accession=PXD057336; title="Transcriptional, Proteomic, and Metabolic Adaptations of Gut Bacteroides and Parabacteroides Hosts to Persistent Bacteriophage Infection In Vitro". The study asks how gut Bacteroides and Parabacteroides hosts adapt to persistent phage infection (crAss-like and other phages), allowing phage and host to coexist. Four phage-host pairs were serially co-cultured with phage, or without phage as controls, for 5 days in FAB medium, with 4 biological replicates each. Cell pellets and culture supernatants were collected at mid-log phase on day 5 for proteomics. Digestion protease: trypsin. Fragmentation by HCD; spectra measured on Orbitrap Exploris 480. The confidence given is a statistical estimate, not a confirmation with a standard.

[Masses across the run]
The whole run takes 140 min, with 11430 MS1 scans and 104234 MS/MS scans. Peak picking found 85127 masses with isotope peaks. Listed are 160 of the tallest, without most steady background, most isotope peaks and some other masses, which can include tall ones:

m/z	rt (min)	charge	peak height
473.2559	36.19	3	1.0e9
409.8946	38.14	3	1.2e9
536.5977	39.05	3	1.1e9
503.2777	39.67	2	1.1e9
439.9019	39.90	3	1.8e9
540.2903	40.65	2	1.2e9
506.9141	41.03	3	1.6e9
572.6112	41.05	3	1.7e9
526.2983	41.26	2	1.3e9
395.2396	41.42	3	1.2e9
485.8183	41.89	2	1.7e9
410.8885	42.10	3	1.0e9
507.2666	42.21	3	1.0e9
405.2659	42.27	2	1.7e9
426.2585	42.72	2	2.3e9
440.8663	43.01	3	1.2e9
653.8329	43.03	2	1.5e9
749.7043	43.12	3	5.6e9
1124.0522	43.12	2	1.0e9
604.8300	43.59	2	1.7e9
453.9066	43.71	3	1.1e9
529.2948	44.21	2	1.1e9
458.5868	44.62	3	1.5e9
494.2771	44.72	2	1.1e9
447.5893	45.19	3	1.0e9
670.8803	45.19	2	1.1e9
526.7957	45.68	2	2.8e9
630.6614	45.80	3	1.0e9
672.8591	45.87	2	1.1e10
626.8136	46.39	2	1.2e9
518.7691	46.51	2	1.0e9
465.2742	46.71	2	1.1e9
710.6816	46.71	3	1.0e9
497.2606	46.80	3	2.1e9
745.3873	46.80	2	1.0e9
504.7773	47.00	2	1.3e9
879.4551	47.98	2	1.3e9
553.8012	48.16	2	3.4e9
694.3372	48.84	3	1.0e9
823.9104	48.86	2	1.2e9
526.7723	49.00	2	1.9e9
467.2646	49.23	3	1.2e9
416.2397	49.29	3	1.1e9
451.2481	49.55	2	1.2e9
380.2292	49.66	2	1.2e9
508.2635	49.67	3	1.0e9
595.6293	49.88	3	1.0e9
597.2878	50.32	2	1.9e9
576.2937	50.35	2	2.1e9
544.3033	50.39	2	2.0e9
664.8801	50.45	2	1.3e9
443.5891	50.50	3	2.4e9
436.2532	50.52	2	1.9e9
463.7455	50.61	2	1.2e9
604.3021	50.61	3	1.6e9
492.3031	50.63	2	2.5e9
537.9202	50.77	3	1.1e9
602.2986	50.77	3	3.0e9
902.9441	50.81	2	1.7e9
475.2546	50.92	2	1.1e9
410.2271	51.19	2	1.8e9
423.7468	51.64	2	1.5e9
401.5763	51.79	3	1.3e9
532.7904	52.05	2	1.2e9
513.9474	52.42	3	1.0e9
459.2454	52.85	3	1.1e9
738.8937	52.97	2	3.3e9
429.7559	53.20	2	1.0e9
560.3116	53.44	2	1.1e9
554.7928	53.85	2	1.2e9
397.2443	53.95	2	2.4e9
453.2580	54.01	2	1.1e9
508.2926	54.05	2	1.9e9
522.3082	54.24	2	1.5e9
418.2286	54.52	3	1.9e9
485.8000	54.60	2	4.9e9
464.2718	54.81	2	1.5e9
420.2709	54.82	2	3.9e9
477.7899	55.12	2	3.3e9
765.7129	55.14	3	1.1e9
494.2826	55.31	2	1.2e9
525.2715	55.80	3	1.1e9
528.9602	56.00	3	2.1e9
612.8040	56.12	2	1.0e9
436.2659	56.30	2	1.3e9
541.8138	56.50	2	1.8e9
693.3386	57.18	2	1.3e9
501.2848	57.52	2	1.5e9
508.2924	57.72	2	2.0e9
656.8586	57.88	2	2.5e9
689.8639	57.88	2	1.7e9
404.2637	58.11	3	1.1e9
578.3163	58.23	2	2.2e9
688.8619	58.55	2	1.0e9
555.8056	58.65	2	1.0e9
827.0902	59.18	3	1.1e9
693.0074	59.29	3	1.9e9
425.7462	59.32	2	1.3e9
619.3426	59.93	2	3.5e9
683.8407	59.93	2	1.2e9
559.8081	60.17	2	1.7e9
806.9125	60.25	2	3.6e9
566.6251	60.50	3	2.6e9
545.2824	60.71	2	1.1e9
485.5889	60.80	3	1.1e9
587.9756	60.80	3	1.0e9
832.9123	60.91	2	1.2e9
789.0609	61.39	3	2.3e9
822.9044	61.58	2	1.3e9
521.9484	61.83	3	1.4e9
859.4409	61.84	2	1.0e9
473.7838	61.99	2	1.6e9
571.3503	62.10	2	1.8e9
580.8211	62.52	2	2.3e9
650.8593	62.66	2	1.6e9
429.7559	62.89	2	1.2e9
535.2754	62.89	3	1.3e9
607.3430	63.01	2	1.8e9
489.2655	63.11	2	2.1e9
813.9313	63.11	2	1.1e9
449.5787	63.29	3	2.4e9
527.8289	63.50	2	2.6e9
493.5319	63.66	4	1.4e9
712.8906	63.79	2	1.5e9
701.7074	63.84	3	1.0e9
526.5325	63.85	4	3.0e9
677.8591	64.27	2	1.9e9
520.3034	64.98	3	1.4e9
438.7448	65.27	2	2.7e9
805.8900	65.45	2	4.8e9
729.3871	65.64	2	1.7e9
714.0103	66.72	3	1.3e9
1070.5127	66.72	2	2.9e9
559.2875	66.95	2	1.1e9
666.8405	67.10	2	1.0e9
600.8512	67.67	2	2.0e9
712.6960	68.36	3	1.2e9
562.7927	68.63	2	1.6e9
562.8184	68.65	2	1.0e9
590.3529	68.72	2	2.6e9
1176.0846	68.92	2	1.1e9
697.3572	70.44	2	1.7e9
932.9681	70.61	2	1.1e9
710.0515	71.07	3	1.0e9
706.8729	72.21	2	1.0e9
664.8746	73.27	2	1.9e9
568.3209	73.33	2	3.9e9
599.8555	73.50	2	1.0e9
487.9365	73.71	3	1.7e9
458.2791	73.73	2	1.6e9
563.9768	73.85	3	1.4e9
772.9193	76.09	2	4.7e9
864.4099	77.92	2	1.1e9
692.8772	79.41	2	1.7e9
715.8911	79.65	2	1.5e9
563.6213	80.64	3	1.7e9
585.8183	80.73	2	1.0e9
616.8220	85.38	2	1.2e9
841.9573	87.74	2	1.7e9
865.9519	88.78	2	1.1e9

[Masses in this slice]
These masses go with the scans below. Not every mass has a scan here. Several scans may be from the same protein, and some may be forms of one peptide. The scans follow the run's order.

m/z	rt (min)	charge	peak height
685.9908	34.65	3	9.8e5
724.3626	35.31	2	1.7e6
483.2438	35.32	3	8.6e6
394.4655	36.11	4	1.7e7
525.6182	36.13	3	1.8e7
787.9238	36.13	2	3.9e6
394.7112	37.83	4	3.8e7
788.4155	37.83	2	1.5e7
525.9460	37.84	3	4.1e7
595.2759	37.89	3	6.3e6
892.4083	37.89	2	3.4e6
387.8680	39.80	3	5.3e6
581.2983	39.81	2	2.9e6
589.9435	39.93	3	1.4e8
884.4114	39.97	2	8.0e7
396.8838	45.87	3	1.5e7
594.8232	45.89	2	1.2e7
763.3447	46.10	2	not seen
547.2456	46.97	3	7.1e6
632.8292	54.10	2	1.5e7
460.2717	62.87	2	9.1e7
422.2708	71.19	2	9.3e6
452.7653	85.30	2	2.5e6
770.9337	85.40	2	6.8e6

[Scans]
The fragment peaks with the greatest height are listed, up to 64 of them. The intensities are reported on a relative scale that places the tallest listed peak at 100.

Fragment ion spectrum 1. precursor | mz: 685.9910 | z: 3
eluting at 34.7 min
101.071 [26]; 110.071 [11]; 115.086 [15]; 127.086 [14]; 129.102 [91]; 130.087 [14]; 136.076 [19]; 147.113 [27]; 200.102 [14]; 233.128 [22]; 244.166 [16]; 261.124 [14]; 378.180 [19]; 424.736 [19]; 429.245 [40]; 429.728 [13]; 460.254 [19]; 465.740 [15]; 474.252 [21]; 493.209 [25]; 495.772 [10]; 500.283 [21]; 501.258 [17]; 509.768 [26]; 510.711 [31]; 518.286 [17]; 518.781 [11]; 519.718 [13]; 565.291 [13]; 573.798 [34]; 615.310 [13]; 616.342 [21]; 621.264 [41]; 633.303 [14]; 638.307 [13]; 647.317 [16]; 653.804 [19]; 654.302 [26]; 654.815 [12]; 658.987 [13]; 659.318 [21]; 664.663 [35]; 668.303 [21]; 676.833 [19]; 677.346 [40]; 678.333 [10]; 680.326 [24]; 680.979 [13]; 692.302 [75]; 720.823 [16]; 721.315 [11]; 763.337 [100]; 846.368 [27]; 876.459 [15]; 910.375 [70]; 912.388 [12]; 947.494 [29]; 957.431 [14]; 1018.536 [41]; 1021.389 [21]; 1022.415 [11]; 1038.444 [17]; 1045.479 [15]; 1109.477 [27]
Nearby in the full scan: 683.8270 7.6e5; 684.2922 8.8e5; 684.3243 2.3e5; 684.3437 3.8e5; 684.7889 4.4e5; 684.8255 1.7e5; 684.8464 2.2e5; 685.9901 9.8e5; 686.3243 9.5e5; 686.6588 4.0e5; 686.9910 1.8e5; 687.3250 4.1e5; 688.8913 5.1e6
Assigned peaks:
y1 +K 147.113
y3 +C[Carbamidomethyl]A 378.180
y4 +D 493.209
y5 +Q 621.264
y6 +A 692.302
y7 +A 763.337
y8 +M[Oxidation] 910.375
y9 +Q 1038.444
y9^2+ 519.718
y10 +A 1109.477
y13^2+ +PYA 720.823
b6 616.342
b8 +PY 876.459
b9 +A 947.494
b9^2+ 474.252
b10 +A 1018.536
b10^2+ 509.768
b11^2+ +Q 573.798
b12^2+ +M[Oxidation] 647.317
y1-18 129.102
y1-17 130.087
y9-17 1021.389
y9-18^2+ 510.711
b8-18^2+ 429.728
b9-17^2+ 465.740
b10-17^2+ 501.258
b11-17^2+ 565.291
b12-18^2+ 638.307
parent-17^3+ 680.326
int. AQ 200.102
int. PY-28 233.128
int. PY 261.124
Imm-Q 101.071
Imm-Y 136.076
Candidate: GSKKNTPYAAQM[Oxidation]AAQDC[Carbamidomethyl]AK (99%)
From: Small ribosomal subunit protein uS11 (rpsK, Q8A4A0, Bacteroides thetaiotaomicron)

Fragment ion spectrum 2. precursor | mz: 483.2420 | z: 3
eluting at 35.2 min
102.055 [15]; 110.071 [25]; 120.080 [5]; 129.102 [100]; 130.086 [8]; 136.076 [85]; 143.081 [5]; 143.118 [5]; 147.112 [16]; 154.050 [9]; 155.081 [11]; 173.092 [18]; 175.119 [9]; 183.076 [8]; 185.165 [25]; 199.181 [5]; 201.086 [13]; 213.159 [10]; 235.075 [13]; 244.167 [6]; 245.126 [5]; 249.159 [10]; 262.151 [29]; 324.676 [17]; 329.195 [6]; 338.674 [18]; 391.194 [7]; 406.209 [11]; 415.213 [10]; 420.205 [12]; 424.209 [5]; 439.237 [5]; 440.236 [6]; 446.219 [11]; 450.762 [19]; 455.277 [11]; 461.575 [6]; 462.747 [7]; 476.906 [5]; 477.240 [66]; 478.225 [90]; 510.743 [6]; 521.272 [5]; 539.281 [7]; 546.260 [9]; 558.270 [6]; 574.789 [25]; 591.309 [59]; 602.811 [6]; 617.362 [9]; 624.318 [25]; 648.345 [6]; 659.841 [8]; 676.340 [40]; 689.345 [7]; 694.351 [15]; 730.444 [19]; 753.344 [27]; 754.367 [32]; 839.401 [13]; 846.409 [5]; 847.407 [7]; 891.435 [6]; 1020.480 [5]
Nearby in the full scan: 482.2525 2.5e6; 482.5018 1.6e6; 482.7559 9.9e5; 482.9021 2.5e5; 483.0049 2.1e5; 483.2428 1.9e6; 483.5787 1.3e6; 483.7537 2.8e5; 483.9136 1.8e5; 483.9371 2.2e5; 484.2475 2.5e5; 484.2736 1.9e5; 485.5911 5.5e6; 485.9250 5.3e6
Assigned peaks:
y1 +R 175.119
y2 +S 262.151
y3 +E 391.194
y4 +S 478.225
y5 +I 591.309
y6 +Y 754.367
y7 +H 891.435
y7^2+ 446.219
y8 +E 1020.480
y8^2+ 510.743
y9^2+ +K 574.789
y10^2+ +V 624.318
y11^2+ +A 659.841
b2 +EA 201.086
b6 694.351
y2-17 245.126
b2-18 183.076
b5-18 539.281
b6-18 676.340
b6-18^2+ 338.674
b7-18 839.401
b7-18^2+ 420.205
a1 102.055
a2 173.092
parent-18^3+ 477.240
int. KEHY 558.270
Imm-H 110.071
Imm-Y 136.076
Candidate: EAVKEHYISESR (99%)
From: Small ribosomal subunit biogenesis GTPase RsgA (rsgA_2, A0A6N2VKH3, Bacteroides intestinalis)

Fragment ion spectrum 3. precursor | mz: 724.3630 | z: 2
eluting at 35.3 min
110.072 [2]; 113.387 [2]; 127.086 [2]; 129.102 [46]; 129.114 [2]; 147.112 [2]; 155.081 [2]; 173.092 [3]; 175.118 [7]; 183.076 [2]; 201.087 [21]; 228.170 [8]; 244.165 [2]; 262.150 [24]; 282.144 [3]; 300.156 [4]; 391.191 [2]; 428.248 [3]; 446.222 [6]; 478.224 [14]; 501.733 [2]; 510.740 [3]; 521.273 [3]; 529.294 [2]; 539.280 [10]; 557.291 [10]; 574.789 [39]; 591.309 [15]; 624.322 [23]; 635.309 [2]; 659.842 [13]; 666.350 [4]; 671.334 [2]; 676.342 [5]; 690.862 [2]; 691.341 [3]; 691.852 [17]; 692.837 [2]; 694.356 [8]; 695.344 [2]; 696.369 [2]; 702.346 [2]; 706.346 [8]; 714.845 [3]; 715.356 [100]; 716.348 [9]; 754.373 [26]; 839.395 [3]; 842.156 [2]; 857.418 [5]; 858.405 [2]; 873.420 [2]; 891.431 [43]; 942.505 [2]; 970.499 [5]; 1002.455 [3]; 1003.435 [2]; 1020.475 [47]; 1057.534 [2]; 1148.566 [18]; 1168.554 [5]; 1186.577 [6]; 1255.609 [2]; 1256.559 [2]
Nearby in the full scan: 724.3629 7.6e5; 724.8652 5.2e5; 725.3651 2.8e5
Same neutral mass as scan 2, in a different charge state and at about the same time. The peaks in common include that scan's y6, y7, y7^2+, y8, y8^2+, y9^2+, y10^2+ and y11^2+.
Assigned peaks:
y1 +R 175.118
y2 +S 262.150
y3 +E 391.191
y4 +S 478.224
y5 +I 591.309
y6 +Y 754.373
y7 +H 891.431
y7^2+ 446.222
y8 +E 1020.475
y8^2+ 510.740
y9 +K 1148.566
y9^2+ 574.789
y10^2+ +V 624.322
y11^2+ +A 659.842
b2 +EA 201.087
b3 +V 300.156
b4 +K 428.248
b5 +E 557.291
b6 +H 694.356
b7 +Y 857.418
b8 +I 970.499
b9 +S 1057.534
b10 +E 1186.577
y7-18 873.420
y8-18 1002.455
y8-17 1003.435
y8-18^2+ 501.733
b2-18 183.076
b3-18 282.144
b5-18 539.280
b6-18 676.342
b7-18 839.395
b10-18 1168.554
b11-18 1255.609
a2 173.092
a8 942.505
parent-18^2+ 715.356
int. VK 228.170
Imm-H 110.072
Imm-R 129.114
Candidate: EAVKEHYISESR (99%)
From: Small ribosomal subunit biogenesis GTPase RsgA (rsgA_2, A0A6N2VKH3, Bacteroides intestinalis)

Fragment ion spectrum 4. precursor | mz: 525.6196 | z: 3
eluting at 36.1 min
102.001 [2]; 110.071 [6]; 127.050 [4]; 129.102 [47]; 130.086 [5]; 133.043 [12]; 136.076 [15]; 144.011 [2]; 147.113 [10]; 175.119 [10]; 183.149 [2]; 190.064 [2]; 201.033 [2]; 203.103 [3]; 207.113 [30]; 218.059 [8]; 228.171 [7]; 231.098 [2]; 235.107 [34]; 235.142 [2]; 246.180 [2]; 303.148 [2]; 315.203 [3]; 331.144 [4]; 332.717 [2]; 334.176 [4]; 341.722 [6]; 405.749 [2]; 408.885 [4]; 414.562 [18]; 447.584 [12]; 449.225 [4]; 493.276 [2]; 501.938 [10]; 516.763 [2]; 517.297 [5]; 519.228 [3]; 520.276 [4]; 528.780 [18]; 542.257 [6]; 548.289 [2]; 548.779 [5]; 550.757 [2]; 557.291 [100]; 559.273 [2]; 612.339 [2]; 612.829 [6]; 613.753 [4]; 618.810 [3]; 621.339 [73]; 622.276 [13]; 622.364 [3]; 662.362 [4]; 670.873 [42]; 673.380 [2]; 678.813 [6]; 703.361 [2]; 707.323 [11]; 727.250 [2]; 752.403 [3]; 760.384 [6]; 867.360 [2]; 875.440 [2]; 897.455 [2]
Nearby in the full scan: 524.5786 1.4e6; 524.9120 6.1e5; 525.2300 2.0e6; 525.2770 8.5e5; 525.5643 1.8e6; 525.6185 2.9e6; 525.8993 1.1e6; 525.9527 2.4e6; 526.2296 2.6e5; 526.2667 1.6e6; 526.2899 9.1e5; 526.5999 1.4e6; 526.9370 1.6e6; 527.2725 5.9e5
Assigned peaks:
y1 +R 175.119
y10^2+ 528.780
y11^2+ +G 557.291
y12^2+ +K 621.339
y12^3+ 414.562
y13^2+ +V 670.873
y13^3+ 447.584
y14^2+ +Y 752.403
y14^3+ 501.938
b2 +AY 235.107
b3 +V 334.176
y11-18^2+ 548.289
y11-17^2+ 548.779
y12-18^2+ 612.339
y12-17^2+ 612.829
y13-17^2+ 662.362
a2 207.113
int. VK 228.171
Imm-Y 136.076
Candidate: AYVKGPGNGRESAIR (99%)
From: Small ribosomal subunit protein uS11 (rpsK, Q8A4A0, Bacteroides thetaiotaomicron)
Probably co-isolated: C[Carbamidomethyl]GIC[Carbamidomethyl]GEHGGEPSSVK [z=3] - y1 147.113, b2 218.059, y2 246.180, b3 331.144, y5 517.297, y7 703.361, y8 760.384

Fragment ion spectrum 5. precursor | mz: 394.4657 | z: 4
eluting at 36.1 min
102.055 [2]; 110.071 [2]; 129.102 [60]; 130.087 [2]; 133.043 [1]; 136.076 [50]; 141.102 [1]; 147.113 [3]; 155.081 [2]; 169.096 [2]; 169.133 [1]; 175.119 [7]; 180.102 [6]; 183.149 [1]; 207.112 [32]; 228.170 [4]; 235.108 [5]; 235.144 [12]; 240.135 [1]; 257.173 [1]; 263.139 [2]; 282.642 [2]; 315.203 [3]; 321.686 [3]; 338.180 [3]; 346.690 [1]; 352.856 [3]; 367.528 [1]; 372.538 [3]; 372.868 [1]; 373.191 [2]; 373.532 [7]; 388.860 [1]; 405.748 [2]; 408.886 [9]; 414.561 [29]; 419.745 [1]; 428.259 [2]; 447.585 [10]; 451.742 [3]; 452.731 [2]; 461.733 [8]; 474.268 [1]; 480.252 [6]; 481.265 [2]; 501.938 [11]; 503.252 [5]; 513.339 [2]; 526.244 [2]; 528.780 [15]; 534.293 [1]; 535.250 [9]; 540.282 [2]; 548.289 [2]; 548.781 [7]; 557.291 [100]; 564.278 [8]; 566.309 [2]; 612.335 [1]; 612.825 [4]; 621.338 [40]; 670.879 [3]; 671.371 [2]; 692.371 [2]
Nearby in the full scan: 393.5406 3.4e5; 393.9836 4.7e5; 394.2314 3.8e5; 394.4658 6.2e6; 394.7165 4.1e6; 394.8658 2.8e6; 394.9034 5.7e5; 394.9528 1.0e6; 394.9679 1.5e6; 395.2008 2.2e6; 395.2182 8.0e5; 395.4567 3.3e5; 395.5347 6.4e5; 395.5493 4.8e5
Same neutral mass as scan 4, in a different charge state and at about the same time. Shared peaks include scan 4's y1, y10^2+, y11^2+, y12^2+, y12^3+, y13^2+, y13^3+ and y14^3+.
Assigned peaks:
y1 +R 175.119
y8^2+ 451.742
y9^2+ +G 480.252
y10^2+ +P 528.780
y10^3+ 352.856
y11^2+ +G 557.291
y12^2+ +K 621.338
y12^3+ 414.561
y13^2+ +V 670.879
y13^3+ 447.585
y14^3+ +Y 501.938
b2 +AY 235.108
y4-18 428.259
y11-18^2+ 548.289
y11-17^2+ 548.781
y12-18^2+ 612.335
y12-17^2+ 612.825
a2 207.112
int. GP 155.081
int. VK 228.170
int. YV-28 235.144
int. YV 263.139
Imm-E 102.055
Imm-Y 136.076
Candidate: AYVKGPGNGRESAIR (99%)
From: Small ribosomal subunit protein uS11 (rpsK, Q8A4A0, Bacteroides thetaiotaomicron)

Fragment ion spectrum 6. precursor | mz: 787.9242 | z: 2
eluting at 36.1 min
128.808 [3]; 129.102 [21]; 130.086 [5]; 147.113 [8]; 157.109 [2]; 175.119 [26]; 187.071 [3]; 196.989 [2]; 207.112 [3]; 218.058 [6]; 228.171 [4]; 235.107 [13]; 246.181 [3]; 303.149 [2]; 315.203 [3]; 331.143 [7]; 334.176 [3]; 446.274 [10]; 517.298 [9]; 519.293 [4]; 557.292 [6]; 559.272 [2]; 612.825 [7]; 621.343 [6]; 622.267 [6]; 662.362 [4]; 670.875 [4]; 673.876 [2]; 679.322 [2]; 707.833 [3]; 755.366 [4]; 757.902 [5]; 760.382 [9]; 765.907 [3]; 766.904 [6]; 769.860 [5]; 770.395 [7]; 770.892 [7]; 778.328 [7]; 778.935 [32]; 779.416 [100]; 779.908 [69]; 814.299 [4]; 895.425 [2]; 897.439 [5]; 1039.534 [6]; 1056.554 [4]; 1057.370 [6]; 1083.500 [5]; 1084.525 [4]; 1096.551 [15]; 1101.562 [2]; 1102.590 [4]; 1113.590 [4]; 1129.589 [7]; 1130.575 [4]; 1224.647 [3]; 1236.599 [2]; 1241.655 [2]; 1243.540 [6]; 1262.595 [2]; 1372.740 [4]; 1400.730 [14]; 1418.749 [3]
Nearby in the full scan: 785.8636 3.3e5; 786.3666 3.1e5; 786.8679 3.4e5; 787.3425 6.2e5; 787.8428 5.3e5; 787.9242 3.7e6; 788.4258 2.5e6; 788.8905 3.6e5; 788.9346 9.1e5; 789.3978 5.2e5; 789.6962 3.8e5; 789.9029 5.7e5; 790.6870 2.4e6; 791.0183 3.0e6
The same neutral mass as scan 5, in a different charge state and at about the same time. Recurring here: scan 5's b2, y1, y11^2+, y12^2+ and y13^2+.
Assigned peaks:
y1 +R 175.119
y4 +SAI 446.274
y10 1056.554
y11 +G 1113.590
y11^2+ 557.292
y12 +K 1241.655
y12^2+ 621.343
y13^2+ +V 670.875
b2 +AY 235.107
b3 +V 334.176
b5 +KG 519.293
b11 1129.589
b14 +SAI 1400.730
y1-18 157.109
y10-17 1039.534
y11-17 1096.551
y12-17 1224.647
y12-17^2+ 612.825
y13-17^2+ 662.362
b8-17 770.395
a2 207.112
a14 1372.740
parent-17^2+ 779.416
int. VK 228.171
Candidate: AYVKGPGNGRESAIR (90%)
From: Small ribosomal subunit protein uS11 (rpsK, Q8A4A0, Bacteroides thetaiotaomicron)
Probably co-isolated: C[Carbamidomethyl]GIC[Carbamidomethyl]GEHGGEPSSVK [z=2] - y1 147.113, b2 218.058, y2 246.181, b3 331.143, y5 517.298, y8 760.382, b7 814.299, y9 897.439, y12 1243.540

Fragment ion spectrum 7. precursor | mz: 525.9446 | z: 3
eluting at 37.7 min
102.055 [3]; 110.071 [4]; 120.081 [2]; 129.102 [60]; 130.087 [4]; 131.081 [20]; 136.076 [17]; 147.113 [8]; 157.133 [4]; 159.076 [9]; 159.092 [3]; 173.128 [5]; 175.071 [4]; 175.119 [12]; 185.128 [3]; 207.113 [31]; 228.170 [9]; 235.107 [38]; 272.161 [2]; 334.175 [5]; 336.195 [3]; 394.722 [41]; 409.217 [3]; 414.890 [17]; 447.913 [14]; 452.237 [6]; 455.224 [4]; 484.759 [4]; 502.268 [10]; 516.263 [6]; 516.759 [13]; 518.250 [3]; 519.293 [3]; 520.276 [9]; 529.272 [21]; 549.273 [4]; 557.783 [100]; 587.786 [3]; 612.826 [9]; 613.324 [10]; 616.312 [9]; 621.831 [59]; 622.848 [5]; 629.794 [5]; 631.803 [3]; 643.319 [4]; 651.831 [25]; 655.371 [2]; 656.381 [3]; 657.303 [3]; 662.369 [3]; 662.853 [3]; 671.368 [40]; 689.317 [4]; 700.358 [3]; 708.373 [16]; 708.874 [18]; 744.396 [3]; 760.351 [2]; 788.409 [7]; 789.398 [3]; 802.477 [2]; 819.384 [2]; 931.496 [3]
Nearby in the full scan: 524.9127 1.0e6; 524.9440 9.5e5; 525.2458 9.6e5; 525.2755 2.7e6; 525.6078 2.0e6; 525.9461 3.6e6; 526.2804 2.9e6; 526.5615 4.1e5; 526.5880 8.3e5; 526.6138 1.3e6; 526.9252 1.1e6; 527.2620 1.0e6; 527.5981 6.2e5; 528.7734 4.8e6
Compared with scan 4, this peptide measures about 0.98 Da heavier. Shared peaks include scan 4's b2, b3 and y1. Moved by the same mass, divided by the ion's charge: scan 4's y10^2+ to 529.272, y11^2+ to 557.783, y12^2+ to 621.831, y12^3+ to 414.890, y13^2+ to 671.368.
Assigned peaks:
y1 +R 175.119
y7^2+ 394.722
y8^2+ +N[Deamidated] 452.237
y10^2+ +PG 529.272
y11^2+ +G 557.783
y12^2+ +K 621.831
y12^3+ 414.890
y13^2+ +V 671.368
y13^3+ 447.913
b2 +AY 235.107
b3 +V 334.175
b5 +KG 519.293
y11-17^2+ 549.273
y12-18^2+ 612.826
y13-17^2+ 662.853
b5-17 502.268
a2 207.113
parent-17^3+ 520.276
int. SA-28 131.081
int. AI-28 157.133
int. SA 159.076
int. AI 185.128
int. VK 228.170
int. SAI 272.161
Imm-E 102.055
Imm-Y 136.076
y12-18^2+ isotope 613.324
Candidate: AYVKGPGN[Deamidated]GRESAIR (98%)
From: Small ribosomal subunit protein uS11 (rpsK, Q8A4A0, Bacteroides thetaiotaomicron)

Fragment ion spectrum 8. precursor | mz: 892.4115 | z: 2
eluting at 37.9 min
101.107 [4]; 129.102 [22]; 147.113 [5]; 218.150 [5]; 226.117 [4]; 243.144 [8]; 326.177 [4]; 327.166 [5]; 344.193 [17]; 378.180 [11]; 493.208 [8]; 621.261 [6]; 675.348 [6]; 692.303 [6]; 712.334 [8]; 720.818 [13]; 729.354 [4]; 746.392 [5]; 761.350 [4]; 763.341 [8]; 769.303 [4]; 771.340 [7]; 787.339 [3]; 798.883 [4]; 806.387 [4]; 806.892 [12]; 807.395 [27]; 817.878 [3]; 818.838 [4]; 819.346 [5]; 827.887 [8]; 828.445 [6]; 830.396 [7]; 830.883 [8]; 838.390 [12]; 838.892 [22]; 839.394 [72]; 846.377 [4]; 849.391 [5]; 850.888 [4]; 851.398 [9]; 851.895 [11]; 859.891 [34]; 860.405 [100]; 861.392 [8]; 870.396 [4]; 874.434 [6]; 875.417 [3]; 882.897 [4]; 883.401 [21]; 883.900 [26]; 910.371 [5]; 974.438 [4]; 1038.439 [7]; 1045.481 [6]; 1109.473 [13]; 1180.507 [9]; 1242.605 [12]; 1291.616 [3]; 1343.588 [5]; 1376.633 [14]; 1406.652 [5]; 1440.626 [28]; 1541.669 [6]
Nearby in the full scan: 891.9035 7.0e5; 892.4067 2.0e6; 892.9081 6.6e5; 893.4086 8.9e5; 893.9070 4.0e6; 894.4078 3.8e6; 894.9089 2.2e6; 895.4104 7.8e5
Against scan 1, this peptide measures about 272.14 Da lighter. Shared peaks include that scan's y4, y5, y6, y7, y8, y9, y10 and y13^2+. Moved by the same mass: scan 1's b6 to 344.193 (b3 here), b9 to 675.348 (b6 here), b10 to 746.392 (b7 here).
Assigned peaks:
y1 +K 147.113
y2 +A 218.150
y3 +C[Carbamidomethyl] 378.180
y4 +D 493.208
y5 +Q 621.261
y6 +A 692.303
y7 +A 763.341
y8 +M[Oxidation] 910.371
y9 +Q 1038.439
y10 +A 1109.473
y11 +A 1180.507
y12 +Y 1343.588
y13 +P 1440.626
y13^2+ 720.818
y14 +T 1541.669
y14^2+ 771.340
b2 +KN 243.144
b3 +T 344.193
b6 +PYA 675.348
b7 +A 746.392
b8 +Q 874.434
b12 1291.616
b13 +D 1406.652
b15^2+ +C[Carbamidomethyl]A 819.346
y1-18 129.102
y8-64 846.377
y9-64 974.438
y10-64 1045.481
y13-64 1376.633
b2-17 226.117
b3-18 326.177
b3-17 327.166
b7-17 729.354
a1 101.107
parent-64^2+ 860.405
parent-18^2+ 883.401
parent-17^2+ 883.900
Candidate: KNTPYAAQM[Oxidation]AAQDC[Carbamidomethyl]AK (99%)
From: Small ribosomal subunit protein uS11 (rpsK, Q8A4A0, Bacteroides thetaiotaomicron)

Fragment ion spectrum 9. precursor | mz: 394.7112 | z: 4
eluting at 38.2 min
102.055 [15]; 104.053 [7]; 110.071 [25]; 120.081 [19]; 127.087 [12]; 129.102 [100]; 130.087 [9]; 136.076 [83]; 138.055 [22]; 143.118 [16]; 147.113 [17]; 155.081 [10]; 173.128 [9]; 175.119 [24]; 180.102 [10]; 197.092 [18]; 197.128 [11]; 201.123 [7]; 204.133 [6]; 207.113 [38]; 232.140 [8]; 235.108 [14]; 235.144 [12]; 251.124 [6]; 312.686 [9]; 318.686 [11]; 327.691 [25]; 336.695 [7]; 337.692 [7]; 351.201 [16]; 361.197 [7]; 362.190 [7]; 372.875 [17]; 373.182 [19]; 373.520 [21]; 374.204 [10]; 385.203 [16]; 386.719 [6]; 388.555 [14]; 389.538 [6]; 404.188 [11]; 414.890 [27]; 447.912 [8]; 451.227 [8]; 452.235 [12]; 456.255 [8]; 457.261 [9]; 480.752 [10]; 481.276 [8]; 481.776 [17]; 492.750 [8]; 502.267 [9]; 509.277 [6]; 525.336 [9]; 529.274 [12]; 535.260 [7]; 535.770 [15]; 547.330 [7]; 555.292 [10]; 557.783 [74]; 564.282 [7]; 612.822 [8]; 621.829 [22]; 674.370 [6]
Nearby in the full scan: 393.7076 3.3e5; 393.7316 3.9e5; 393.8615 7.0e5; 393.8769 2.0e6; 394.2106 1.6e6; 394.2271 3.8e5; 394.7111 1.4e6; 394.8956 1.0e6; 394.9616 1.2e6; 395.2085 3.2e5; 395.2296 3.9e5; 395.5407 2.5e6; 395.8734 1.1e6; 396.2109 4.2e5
The same neutral mass as scan 7, in a different charge state and at about the same time. Recurring here: that scan's b2, y1, y8^2+, y10^2+, y11^2+, y12^2+, y12^3+ and y13^3+.
Assigned peaks:
y1 +R 175.119
y8^2+ 452.235
y10^2+ +PG 529.274
y11^2+ +G 557.783
y12^2+ +K 621.829
y12^3+ 414.890
y13^3+ +V 447.912
y14^3+ +Y 502.267
b2 +AY 235.108
y12-18^2+ 612.822
b10-17^2+ 492.750
a2 207.113
int. RES 373.182
Imm-E 102.055
Imm-Y 136.076
Candidate: AYVKGPGN[Deamidated]GRESAIR (80%)
From: Small ribosomal subunit protein uS11 (rpsK, Q8A4A0, Bacteroides thetaiotaomicron), if the peptide is right

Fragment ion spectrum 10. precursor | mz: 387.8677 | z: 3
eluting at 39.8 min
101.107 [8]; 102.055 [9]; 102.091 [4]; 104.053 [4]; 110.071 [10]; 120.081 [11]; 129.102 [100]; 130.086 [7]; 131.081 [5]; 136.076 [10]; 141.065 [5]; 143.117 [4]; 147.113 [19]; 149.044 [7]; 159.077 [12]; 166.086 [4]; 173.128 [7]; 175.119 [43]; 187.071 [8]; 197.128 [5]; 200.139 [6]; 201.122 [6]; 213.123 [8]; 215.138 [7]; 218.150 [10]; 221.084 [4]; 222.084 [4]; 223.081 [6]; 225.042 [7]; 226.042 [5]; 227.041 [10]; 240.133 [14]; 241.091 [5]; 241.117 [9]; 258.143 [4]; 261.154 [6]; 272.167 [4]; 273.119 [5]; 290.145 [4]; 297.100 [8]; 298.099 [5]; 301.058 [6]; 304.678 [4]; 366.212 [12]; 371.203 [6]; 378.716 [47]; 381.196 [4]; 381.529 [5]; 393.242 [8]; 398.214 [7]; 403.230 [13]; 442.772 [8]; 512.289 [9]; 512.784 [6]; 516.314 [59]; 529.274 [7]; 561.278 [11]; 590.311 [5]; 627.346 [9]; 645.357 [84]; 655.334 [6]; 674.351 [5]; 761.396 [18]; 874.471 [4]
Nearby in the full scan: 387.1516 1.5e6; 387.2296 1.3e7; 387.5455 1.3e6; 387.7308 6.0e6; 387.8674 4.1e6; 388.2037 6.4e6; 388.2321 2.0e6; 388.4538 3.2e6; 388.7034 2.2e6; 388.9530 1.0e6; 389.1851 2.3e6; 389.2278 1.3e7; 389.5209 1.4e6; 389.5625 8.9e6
Assigned peaks:
y1 +K 147.113
y2 +N 261.154
y2^2+ 131.081
y3 +H 398.214
y4 +Y 561.278
y5 +I 674.351
y6 +S 761.396
y6^2+ 381.196
y7 +I 874.471
b2 +TG 159.077
y1-18 129.102
y1-17 130.086
b2-18 141.065
Imm-K 101.107
Imm-E 102.055
Imm-H 110.071
Imm-Y 136.076
Candidate: TGEISIYHNK (99%)
From: Small ribosomal subunit biogenesis GTPase RsgA (rsgA_2, A0A6N2VKH3, Bacteroides intestinalis)

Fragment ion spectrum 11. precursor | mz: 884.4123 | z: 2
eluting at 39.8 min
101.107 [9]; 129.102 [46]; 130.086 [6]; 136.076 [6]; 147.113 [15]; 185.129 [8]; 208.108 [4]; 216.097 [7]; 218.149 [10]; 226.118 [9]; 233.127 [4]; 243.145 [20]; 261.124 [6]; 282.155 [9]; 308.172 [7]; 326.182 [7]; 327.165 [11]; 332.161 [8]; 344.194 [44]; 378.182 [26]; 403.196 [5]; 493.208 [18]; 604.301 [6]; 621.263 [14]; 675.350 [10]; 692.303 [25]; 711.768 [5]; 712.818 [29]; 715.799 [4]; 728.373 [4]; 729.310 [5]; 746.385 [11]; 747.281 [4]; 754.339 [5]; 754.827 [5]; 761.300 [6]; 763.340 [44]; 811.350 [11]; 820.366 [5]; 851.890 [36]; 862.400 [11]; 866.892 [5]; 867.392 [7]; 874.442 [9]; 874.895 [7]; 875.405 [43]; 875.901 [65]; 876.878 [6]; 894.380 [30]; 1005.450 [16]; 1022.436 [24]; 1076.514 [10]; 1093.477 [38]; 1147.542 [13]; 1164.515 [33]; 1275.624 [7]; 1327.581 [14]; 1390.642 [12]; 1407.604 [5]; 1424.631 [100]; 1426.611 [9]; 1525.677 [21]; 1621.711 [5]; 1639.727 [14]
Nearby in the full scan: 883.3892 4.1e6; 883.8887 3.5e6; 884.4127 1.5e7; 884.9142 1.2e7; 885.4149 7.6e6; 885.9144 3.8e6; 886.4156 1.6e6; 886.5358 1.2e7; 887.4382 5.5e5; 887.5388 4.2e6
Relative to scan 8, the neutral mass is about 16.00 Da lighter. Recurring here: that scan's b8, y1, y2, y3, y4, y5, y6 and y7. Shifted by that mass, divided by the ion's charge: that scan's b12 to 1275.624, b13 to 1390.642, b15^2+ to 811.350, y8 to 894.380, y9 to 1022.436.
Assigned peaks:
y1 +K 147.113
y2 +A 218.149
y3 +C[Carbamidomethyl] 378.182
y4 +D 493.208
y5 +Q 621.263
y6 +A 692.303
y7 +A 763.340
y8 +M 894.380
y9 +Q 1022.436
y10 +A 1093.477
y11 +A 1164.515
y12 +Y 1327.581
y13 +P 1424.631
y13^2+ 712.818
y14 +T 1525.677
y15 +N 1639.727
y15^2+ 820.366
b2 +KN 243.145
b3 +T 344.194
b5 +PY 604.301
b6 +A 675.350
b7 +A 746.385
b8 +Q 874.442
b10 +MA 1076.514
b11 +A 1147.542
b12 +Q 1275.624
b13 +D 1390.642
b15 +C[Carbamidomethyl]A 1621.711
b15^2+ 811.350
y1-18 129.102
y1-17 130.086
y13-17 1407.604
y14-18^2+ 754.339
y14-17^2+ 754.827
b2-17 226.118
b3-18 326.182
b3-17 327.165
b7-18 728.373
a1 101.107
parent-18^2+ 875.405
parent-17^2+ 875.901
int. NT 216.097
int. PY-28 233.127
int. PY 261.124
int. PYA 332.161
int. PYAA 403.196
Imm-Y 136.076
Candidate: KNTPYAAQMAAQDC[Carbamidomethyl]AK (99%)
From: Small ribosomal subunit protein uS11 (rpsK, Q8A4A0, Bacteroides thetaiotaomicron)

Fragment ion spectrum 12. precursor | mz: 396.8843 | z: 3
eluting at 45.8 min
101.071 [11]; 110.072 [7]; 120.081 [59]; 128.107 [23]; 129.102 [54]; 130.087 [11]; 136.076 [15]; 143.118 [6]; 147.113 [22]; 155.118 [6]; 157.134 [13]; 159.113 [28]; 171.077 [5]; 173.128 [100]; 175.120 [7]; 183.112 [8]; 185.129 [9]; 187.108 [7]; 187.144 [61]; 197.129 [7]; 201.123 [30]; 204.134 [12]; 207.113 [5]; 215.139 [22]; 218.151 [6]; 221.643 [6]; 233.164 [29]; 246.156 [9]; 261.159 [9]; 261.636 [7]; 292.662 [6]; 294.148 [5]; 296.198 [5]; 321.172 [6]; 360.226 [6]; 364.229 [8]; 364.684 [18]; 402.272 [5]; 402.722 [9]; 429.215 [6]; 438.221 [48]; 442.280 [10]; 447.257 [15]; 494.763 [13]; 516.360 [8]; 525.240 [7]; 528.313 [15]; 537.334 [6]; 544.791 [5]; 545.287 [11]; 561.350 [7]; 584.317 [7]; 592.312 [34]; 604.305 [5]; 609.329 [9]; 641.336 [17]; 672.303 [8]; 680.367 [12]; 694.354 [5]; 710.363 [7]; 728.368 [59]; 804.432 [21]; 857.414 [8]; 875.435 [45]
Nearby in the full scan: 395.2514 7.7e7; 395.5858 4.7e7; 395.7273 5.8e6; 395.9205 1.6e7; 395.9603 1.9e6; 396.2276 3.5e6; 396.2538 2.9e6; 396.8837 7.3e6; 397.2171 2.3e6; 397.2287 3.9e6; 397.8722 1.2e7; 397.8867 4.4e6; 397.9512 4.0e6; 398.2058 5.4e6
Assigned peaks:
y1 +K 147.113
y2 +G 204.134
y4 +GV 360.226
y5 +S 447.257
y6 +H 584.317
y6^2+ 292.662
y7 +G 641.336
y7^2+ 321.172
y8 +S 728.368
y8^2+ 364.684
y9 +F 875.435
y9^2+ 438.221
y10^2+ +L 494.763
y11^2+ +T 545.287
b2 +VT 201.123
y1-18 129.102
y1-17 130.087
y2-17 187.108
y8-18 710.363
y9-18^2+ 429.215
b2-18 183.112
b3-18 296.198
a2 173.128
int. TL-28 187.144
int. TL-18 197.129
int. TL 215.139
int. LF-28 233.164
int. LF 261.159
Imm-H 110.072
Imm-F 120.081
Candidate: VTLFSGHSGVGK (99%)
From: Small ribosomal subunit biogenesis GTPase RsgA (rsgA_2, A0A6N2VKH3, Bacteroides intestinalis)

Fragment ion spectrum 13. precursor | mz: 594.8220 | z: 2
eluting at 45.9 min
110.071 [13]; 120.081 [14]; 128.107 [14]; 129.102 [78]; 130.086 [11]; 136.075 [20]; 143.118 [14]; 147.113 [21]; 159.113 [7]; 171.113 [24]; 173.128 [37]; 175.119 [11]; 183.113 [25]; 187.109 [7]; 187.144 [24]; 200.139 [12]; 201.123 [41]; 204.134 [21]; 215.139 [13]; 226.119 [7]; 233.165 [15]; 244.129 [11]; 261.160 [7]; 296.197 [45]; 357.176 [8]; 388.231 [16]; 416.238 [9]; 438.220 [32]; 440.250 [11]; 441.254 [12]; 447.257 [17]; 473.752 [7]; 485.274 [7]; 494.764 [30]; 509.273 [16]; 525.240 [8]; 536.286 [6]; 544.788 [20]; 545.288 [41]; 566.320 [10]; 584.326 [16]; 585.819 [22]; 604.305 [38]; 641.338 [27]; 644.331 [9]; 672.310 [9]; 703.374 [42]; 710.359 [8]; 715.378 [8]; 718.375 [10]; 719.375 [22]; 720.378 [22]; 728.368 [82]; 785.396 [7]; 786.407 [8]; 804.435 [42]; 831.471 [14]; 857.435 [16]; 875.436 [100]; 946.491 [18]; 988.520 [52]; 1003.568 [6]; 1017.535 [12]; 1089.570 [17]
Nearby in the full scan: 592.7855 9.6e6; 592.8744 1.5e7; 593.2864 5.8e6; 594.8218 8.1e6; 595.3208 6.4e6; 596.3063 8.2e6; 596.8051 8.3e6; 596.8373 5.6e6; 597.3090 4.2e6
Same neutral mass as scan 12, in a different charge state and at about the same time. The peaks in common include that scan's y2, y5, y7, y8, y9, y9^2+, y10^2+ and y11^2+.
Assigned peaks:
y1 +K 147.113
y2 +G 204.134
y5 +SGV 447.257
y7 +GH 641.338
y8 +S 728.368
y9 +F 875.436
y9^2+ 438.220
y10 +L 988.520
y10^2+ 494.764
y11 +T 1089.570
y11^2+ 545.288
b2 +VT 201.123
y1-18 129.102
y1-17 130.086
y2-17 187.109
y8-18 710.359
y11-18^2+ 536.286
b2-18 183.113
b3-18 296.197
a2 173.128
parent-18^2+ 585.819
int. TL-28 187.144
int. TL 215.139
int. SGV-18 226.119
int. LF-28 233.165
int. SGV 244.129
int. LF 261.160
Imm-H 110.071
Imm-F 120.081
Candidate: VTLFSGHSGVGK (99%)
From: Small ribosomal subunit biogenesis GTPase RsgA (rsgA_2, A0A6N2VKH3, Bacteroides intestinalis)

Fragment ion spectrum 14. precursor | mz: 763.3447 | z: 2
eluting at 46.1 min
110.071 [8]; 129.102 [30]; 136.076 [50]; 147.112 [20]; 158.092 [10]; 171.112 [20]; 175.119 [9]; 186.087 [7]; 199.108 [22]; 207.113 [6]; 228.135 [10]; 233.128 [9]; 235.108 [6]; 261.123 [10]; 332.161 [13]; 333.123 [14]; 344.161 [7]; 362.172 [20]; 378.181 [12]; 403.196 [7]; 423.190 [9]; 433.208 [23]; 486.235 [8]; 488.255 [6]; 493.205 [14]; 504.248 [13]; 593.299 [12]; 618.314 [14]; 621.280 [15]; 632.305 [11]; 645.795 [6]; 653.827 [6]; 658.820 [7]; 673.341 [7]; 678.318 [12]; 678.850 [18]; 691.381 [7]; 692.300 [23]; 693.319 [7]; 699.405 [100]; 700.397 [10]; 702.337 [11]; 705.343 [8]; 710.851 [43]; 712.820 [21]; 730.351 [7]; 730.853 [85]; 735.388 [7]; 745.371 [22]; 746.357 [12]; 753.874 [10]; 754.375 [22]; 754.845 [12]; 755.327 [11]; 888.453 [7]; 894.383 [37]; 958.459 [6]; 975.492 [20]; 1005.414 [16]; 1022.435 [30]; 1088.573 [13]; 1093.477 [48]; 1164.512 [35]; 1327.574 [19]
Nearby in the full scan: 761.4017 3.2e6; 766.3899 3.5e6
Against scan 11, the neutral mass is about 242.14 Da lighter. Shared peaks include scan 11's y4, y6, y8, y9, y10, y11, y12 and y13^2+. Shifted by that mass: scan 11's b5 to 362.172 (b3 here), b6 to 433.208 (b4 here), b7 to 504.248 (b5 here), b8 to 632.305 (b6 here).
Assigned peaks:
y1 +K 147.112
y3 +C[Carbamidomethyl]A 378.181
y4 +D 493.205
y6 +AQ 692.300
y8 +MA 894.383
y9 +Q 1022.435
y10 +A 1093.477
y11 +A 1164.512
y12 +Y 1327.574
y13^2+ +P 712.820
b2 +TP 199.108
b3 +Y 362.172
b4 +A 433.208
b5 +A 504.248
b6 +Q 632.305
y1-18 129.102
y9-17 1005.414
b3-18 344.161
b5-18 486.235
a2 171.112
int. YA-28 207.113
int. PY-28 233.128
int. YA 235.108
int. PY 261.123
int. PYA 332.161
int. PYAA 403.196
Imm-Y 136.076
Candidate: TPYAAQMAAQDC[Carbamidomethyl]AK (99%)
From: Small ribosomal subunit protein uS11 (rpsK, Q8A4A0, Bacteroides thetaiotaomicron)

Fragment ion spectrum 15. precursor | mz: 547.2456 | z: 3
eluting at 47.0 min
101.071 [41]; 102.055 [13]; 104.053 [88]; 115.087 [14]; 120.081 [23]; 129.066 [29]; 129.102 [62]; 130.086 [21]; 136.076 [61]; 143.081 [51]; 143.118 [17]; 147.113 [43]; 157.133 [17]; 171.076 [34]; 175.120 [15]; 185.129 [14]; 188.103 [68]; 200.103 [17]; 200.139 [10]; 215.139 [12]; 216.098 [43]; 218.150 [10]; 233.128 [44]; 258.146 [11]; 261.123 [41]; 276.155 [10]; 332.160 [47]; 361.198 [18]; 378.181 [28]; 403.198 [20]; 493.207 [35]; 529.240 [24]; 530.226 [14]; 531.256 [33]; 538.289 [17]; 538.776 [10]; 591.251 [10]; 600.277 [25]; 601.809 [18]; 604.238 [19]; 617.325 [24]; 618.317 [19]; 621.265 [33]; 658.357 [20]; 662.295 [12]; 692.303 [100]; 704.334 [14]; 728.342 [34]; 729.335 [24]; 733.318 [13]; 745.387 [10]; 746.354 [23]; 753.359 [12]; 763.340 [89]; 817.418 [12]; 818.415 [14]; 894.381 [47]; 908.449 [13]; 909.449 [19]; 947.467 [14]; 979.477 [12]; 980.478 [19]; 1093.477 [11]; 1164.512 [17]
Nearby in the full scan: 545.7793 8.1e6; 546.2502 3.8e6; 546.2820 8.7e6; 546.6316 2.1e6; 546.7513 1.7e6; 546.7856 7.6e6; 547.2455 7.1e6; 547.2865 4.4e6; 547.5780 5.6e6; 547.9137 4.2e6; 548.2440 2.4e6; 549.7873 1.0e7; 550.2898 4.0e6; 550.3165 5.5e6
Relative to scan 14, the neutral mass is about 114.04 Da heavier. The peaks in common include that scan's y1, y3, y4, y6, y8, y10 and y11.
Assigned peaks:
y1 +K 147.113
y2 +A 218.150
y3 +C[Carbamidomethyl] 378.181
y4 +D 493.207
y5 +Q 621.265
y6 +A 692.303
y7 +A 763.340
y8 +M 894.381
y10 +AQ 1093.477
y11 +A 1164.512
b2 +NT 216.098
y1-18 129.102
y1-17 130.086
y2-18 200.139
y5-17 604.238
b5-18 529.240
b5-17 530.226
b6-18 600.277
b7-18 728.342
a2 188.103
int. AA-28 115.087
int. AA 143.081
int. AQ 200.103
int. PY-28 233.128
int. PY 261.123
int. PYA 332.160
int. PYAA 403.198
int. PYAAQ 531.256
int. PYAAQM 662.295
Imm-Q 101.071
Imm-M 104.053
Imm-Y 136.076
Candidate: NTPYAAQMAAQDC[Carbamidomethyl]AK (99%)
From: Small ribosomal subunit protein uS11 (rpsK, Q8A4A0, Bacteroides thetaiotaomicron)

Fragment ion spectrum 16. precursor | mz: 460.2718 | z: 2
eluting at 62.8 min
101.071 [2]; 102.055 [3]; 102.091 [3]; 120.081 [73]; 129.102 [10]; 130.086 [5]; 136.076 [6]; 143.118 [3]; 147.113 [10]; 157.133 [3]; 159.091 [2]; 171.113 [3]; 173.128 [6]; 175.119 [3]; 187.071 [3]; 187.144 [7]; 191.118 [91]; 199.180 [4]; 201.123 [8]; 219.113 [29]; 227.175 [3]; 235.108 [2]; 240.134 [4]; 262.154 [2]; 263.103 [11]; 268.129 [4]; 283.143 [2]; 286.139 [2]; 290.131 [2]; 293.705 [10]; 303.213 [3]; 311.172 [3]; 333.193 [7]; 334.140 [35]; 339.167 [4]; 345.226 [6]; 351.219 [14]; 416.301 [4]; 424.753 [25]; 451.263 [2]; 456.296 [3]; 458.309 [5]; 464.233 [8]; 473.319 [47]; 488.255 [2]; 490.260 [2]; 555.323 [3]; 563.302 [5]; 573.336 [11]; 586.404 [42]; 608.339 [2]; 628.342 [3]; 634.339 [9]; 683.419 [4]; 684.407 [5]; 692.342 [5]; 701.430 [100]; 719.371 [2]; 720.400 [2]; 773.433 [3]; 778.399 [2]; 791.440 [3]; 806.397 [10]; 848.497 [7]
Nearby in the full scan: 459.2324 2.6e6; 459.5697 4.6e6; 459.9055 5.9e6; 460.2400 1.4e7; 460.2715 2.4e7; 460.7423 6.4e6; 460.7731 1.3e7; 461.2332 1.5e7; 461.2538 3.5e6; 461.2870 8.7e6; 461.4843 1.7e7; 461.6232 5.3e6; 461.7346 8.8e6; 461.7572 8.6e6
Assigned peaks:
y1 +K 147.113
y2 +R 303.213
y3 +L 416.301
y4 +G 473.319
y5 +L 586.404
y5^2+ 293.705
y6 +D 701.430
y6^2+ 351.219
y7 +F 848.497
y7^2+ 424.753
b2 +AF 219.113
b3 +D 334.140
b7 773.433
y1-18 129.102
y1-17 130.086
y4-17 456.296
y6-18 683.419
y6-17 684.407
a2 191.118
parent-18^2+ 451.263
int. LG-28 143.118
int. LG 171.113
int. FD-28 235.108
int. FD 263.103
int. DLG 286.139
Imm-F 120.081
Candidate: AFDLGLRK (99%)
From: Small ribosomal subunit protein uS11 (rpsK, Q8A4A0, Bacteroides thetaiotaomicron)

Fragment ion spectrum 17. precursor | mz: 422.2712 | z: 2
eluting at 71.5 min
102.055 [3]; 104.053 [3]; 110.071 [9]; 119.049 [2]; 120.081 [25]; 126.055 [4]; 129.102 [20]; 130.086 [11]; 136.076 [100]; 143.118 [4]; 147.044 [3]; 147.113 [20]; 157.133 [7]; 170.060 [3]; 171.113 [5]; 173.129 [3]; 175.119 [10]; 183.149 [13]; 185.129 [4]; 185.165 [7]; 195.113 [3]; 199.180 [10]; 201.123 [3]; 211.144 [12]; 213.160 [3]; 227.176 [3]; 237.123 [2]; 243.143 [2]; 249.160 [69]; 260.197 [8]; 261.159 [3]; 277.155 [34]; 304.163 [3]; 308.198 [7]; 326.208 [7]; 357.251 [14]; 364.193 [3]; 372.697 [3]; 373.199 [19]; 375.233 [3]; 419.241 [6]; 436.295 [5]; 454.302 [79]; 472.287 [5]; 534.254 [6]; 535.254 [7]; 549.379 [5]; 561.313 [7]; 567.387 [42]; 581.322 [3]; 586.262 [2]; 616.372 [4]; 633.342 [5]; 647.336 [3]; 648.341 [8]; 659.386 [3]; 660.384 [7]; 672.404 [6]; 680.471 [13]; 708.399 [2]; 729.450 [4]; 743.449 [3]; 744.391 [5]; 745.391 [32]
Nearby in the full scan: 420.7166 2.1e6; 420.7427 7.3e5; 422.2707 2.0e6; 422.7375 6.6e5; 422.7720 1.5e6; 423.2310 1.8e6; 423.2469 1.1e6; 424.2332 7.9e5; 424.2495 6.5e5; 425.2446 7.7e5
Assigned peaks:
y1 +K 147.113
y2 +L 260.197
y3 +P 357.251
y4 +P 454.302
y5 +L 567.387
y6 +L 680.471
b2 +YL 277.155
y1-18 129.102
y1-17 130.086
y4-18 436.295
a2 249.160
int. LP-28 183.149
int. PP 195.113
int. LL-28 199.180
int. LP 211.144
int. LL 227.176
int. LPP 308.198
Imm-Y 136.076
Candidate: YLLPPLK (99%)
From: N-acetylmuramoyl-L-alanine amidase (HMPREF2531_00406, A0A139LU03, Bacteroides intestinalis)

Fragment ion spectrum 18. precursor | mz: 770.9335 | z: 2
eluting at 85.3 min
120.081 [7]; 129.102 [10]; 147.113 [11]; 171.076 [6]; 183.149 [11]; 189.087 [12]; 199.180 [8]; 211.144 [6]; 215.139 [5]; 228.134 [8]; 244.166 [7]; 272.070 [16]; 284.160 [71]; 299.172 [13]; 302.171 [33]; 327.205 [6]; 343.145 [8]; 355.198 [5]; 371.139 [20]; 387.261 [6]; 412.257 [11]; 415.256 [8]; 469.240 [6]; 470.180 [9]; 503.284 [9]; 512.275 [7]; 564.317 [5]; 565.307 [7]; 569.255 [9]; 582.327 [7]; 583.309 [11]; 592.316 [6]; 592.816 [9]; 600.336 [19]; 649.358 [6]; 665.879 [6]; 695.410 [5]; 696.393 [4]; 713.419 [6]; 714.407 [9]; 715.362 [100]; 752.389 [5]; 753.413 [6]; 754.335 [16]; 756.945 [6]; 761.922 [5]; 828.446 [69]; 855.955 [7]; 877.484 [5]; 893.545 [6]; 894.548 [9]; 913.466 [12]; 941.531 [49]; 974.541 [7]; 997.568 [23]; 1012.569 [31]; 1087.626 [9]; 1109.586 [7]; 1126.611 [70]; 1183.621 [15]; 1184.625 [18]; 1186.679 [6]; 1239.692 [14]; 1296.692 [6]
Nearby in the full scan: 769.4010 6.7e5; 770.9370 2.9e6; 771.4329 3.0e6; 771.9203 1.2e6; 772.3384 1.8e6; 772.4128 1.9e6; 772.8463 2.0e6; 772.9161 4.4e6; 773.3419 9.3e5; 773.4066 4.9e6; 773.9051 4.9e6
Assigned peaks:
y1 +K 147.113
y6 715.362
y7 +L 828.446
y8 +I 941.531
y9 +A 1012.569
y10 +N 1126.611
y11 +I 1239.692
b2 +ST 189.087
b3 +L 302.171
b4 +I 415.256
b6 +NA 600.336
b7 +I 713.419
y1-18 129.102
y10-17 1109.586
b2-18 171.076
b3-18 284.160
b5-17 512.275
b6-18 582.327
b6-17 583.309
b7-18 695.410
b7-17 696.393
a4 387.261
parent-18^2+ 761.922
int. LP-28 183.149
int. LP 211.144
int. TL 215.139
int. IN 228.134
int. INA 299.172
int. LINA 412.257
int. PEQDV 569.255
Candidate: STLINAILPEQDVK (50%); STLINAILPDQEVK (35%)
The evidence is split between these peptides.

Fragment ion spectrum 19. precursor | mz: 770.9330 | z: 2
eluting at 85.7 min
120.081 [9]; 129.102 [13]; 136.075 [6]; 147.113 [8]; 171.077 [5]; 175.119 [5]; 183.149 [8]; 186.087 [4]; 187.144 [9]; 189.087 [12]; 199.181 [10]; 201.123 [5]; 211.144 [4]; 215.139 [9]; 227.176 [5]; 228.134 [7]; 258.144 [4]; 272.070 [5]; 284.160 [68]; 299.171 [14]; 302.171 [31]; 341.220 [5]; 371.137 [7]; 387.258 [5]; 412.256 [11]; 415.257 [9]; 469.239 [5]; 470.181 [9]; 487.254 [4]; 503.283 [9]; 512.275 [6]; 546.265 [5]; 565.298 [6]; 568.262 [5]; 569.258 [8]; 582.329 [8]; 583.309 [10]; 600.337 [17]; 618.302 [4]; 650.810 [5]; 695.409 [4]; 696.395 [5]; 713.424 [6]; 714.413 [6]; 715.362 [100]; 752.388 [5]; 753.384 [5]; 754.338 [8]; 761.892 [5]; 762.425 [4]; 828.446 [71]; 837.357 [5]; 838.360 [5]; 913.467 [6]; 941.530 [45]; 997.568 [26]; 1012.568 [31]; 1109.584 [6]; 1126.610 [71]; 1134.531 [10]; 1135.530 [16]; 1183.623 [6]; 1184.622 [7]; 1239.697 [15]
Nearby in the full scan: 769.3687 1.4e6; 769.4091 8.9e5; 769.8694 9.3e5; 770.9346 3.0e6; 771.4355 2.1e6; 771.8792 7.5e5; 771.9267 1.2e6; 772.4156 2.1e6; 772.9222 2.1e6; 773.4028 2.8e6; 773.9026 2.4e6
Assigned peaks:
y1 +K 147.113
y4 +QEV 503.283
y6 +PD 715.362
y7 +L 828.446
y8 +I 941.530
y9 +A 1012.568
y10 +N 1126.610
y11 +I 1239.697
b2 +ST 189.087
b3 +L 302.171
b4 +I 415.257
b6 +NA 600.337
b7 +I 713.424
y1-18 129.102
y10-17 1109.584
b2-18 171.077
b3-18 284.160
b5-17 512.275
b6-18 582.329
b6-17 583.309
b7-18 695.409
b7-17 696.395
a4 387.258
parent-17^2+ 762.425
int. LP-28 183.149
int. NA 186.087
int. TL-28 187.144
int. LI-28 199.181
int. LP 211.144
int. TL 215.139
int. LI 227.176
int. IN 228.134
int. INA 299.171
int. LIN 341.220
int. LINA 412.256
int. PDQEV 569.258
Candidate: STLINAILPDQEVK (98%)
From: Small ribosomal subunit biogenesis GTPase RsgA (rsgA_2, A0A6N2VKH3, Bacteroides intestinalis)

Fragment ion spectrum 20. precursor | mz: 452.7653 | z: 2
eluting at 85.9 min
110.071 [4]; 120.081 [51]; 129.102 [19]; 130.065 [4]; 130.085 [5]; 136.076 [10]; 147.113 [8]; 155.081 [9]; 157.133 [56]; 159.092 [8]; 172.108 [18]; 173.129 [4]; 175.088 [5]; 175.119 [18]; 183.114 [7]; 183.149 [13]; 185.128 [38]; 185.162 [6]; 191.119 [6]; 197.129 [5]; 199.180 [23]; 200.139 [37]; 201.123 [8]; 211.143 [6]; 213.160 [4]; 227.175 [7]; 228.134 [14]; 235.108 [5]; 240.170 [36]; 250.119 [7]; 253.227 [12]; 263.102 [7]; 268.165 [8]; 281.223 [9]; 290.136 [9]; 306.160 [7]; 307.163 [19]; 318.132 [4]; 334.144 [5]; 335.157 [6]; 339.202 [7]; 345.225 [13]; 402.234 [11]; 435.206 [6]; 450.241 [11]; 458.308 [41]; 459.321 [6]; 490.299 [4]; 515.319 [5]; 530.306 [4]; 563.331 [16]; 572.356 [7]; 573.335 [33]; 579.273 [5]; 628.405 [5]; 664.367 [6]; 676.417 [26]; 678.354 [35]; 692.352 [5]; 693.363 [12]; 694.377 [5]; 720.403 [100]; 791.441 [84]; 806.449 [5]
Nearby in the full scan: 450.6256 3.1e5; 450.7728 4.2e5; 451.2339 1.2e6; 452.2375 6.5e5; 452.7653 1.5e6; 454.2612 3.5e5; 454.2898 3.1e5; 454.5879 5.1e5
Assigned peaks:
y1 +R 175.119
y3 +GL 345.225
y4 +L 458.308
y5 +D 573.335
y6 +F 720.403
y7 +A 791.441
b2 +IA 185.128
a2 157.133
int. FD-28 235.108
int. FD 263.102
Imm-F 120.081
Candidate: IAFDLGLR (99%)
From: Small ribosomal subunit protein uS11 (rpsK, Q8A4A0, Bacteroides thetaiotaomicron)

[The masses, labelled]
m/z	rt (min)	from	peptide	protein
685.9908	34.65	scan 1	GSKKNTPYAAQM[Oxidation]AAQDC[Carbamidomethyl]AK	rpsK
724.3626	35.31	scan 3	EAVKEHYISESR	Small ribosomal subunit biogenesis GTPase RsgA (A0A6N2VKH3)
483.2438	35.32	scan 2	EAVKEHYISESR	Small ribosomal subunit biogenesis GTPase RsgA (A0A6N2VKH3)
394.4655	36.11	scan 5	AYVKGPGNGRESAIR	rpsK
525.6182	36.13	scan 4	AYVKGPGNGRESAIR	rpsK
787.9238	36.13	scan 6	AYVKGPGNGRESAIR	rpsK
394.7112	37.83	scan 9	AYVKGPGN[Deamidated]GRESAIR (uncertain)	rpsK, if the peptide is right
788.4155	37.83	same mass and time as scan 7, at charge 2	AYVKGPGN[Deamidated]GRESAIR	rpsK
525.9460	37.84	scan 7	AYVKGPGN[Deamidated]GRESAIR	rpsK
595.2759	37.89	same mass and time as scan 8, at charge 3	KNTPYAAQM[Oxidation]AAQDC[Carbamidomethyl]AK	rpsK
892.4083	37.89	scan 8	KNTPYAAQM[Oxidation]AAQDC[Carbamidomethyl]AK	rpsK
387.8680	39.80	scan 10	TGEISIYHNK	Small ribosomal subunit biogenesis GTPase RsgA (A0A6N2VKH3)
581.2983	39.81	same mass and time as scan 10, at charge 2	TGEISIYHNK	Small ribosomal subunit biogenesis GTPase RsgA (A0A6N2VKH3)
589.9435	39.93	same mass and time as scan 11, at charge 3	KNTPYAAQMAAQDC[Carbamidomethyl]AK	rpsK
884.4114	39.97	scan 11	KNTPYAAQMAAQDC[Carbamidomethyl]AK	rpsK
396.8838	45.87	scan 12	VTLFSGHSGVGK	Small ribosomal subunit biogenesis GTPase RsgA (A0A6N2VKH3)
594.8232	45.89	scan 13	VTLFSGHSGVGK	Small ribosomal subunit biogenesis GTPase RsgA (A0A6N2VKH3)
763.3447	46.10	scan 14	TPYAAQMAAQDC[Carbamidomethyl]AK	rpsK
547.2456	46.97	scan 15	NTPYAAQMAAQDC[Carbamidomethyl]AK	rpsK
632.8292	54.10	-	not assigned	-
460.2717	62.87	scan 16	AFDLGLRK	rpsK
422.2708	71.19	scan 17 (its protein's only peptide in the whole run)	YLLPPLK	N-acetylmuramoyl-L-alanine amidase (A0A139LU03) (rests on one peptide)
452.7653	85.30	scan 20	IAFDLGLR	rpsK
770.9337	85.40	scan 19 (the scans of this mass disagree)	STLINAILPDQEVK	Small ribosomal subunit biogenesis GTPase RsgA (A0A6N2VKH3)

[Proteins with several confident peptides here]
- Scans 1, 4, 5, 6, 7, 8, 11, 14, 15, 16 and 20: 7 peptides of Small ribosomal subunit protein uS11 (rpsK, Q8A4A0, Bacteroides thetaiotaomicron). These scans cover residues 54-81 and 84-98 of its 129 residues. Scan 9 may belong here too.
- Scans 2, 3, 10, 12, 13 and 19: 4 peptides of Small ribosomal subunit biogenesis GTPase RsgA (rsgA_2, A0A6N2VKH3, Bacteroides intestinalis). These scans cover residues 179-214 and 283-294 of its 314 residues.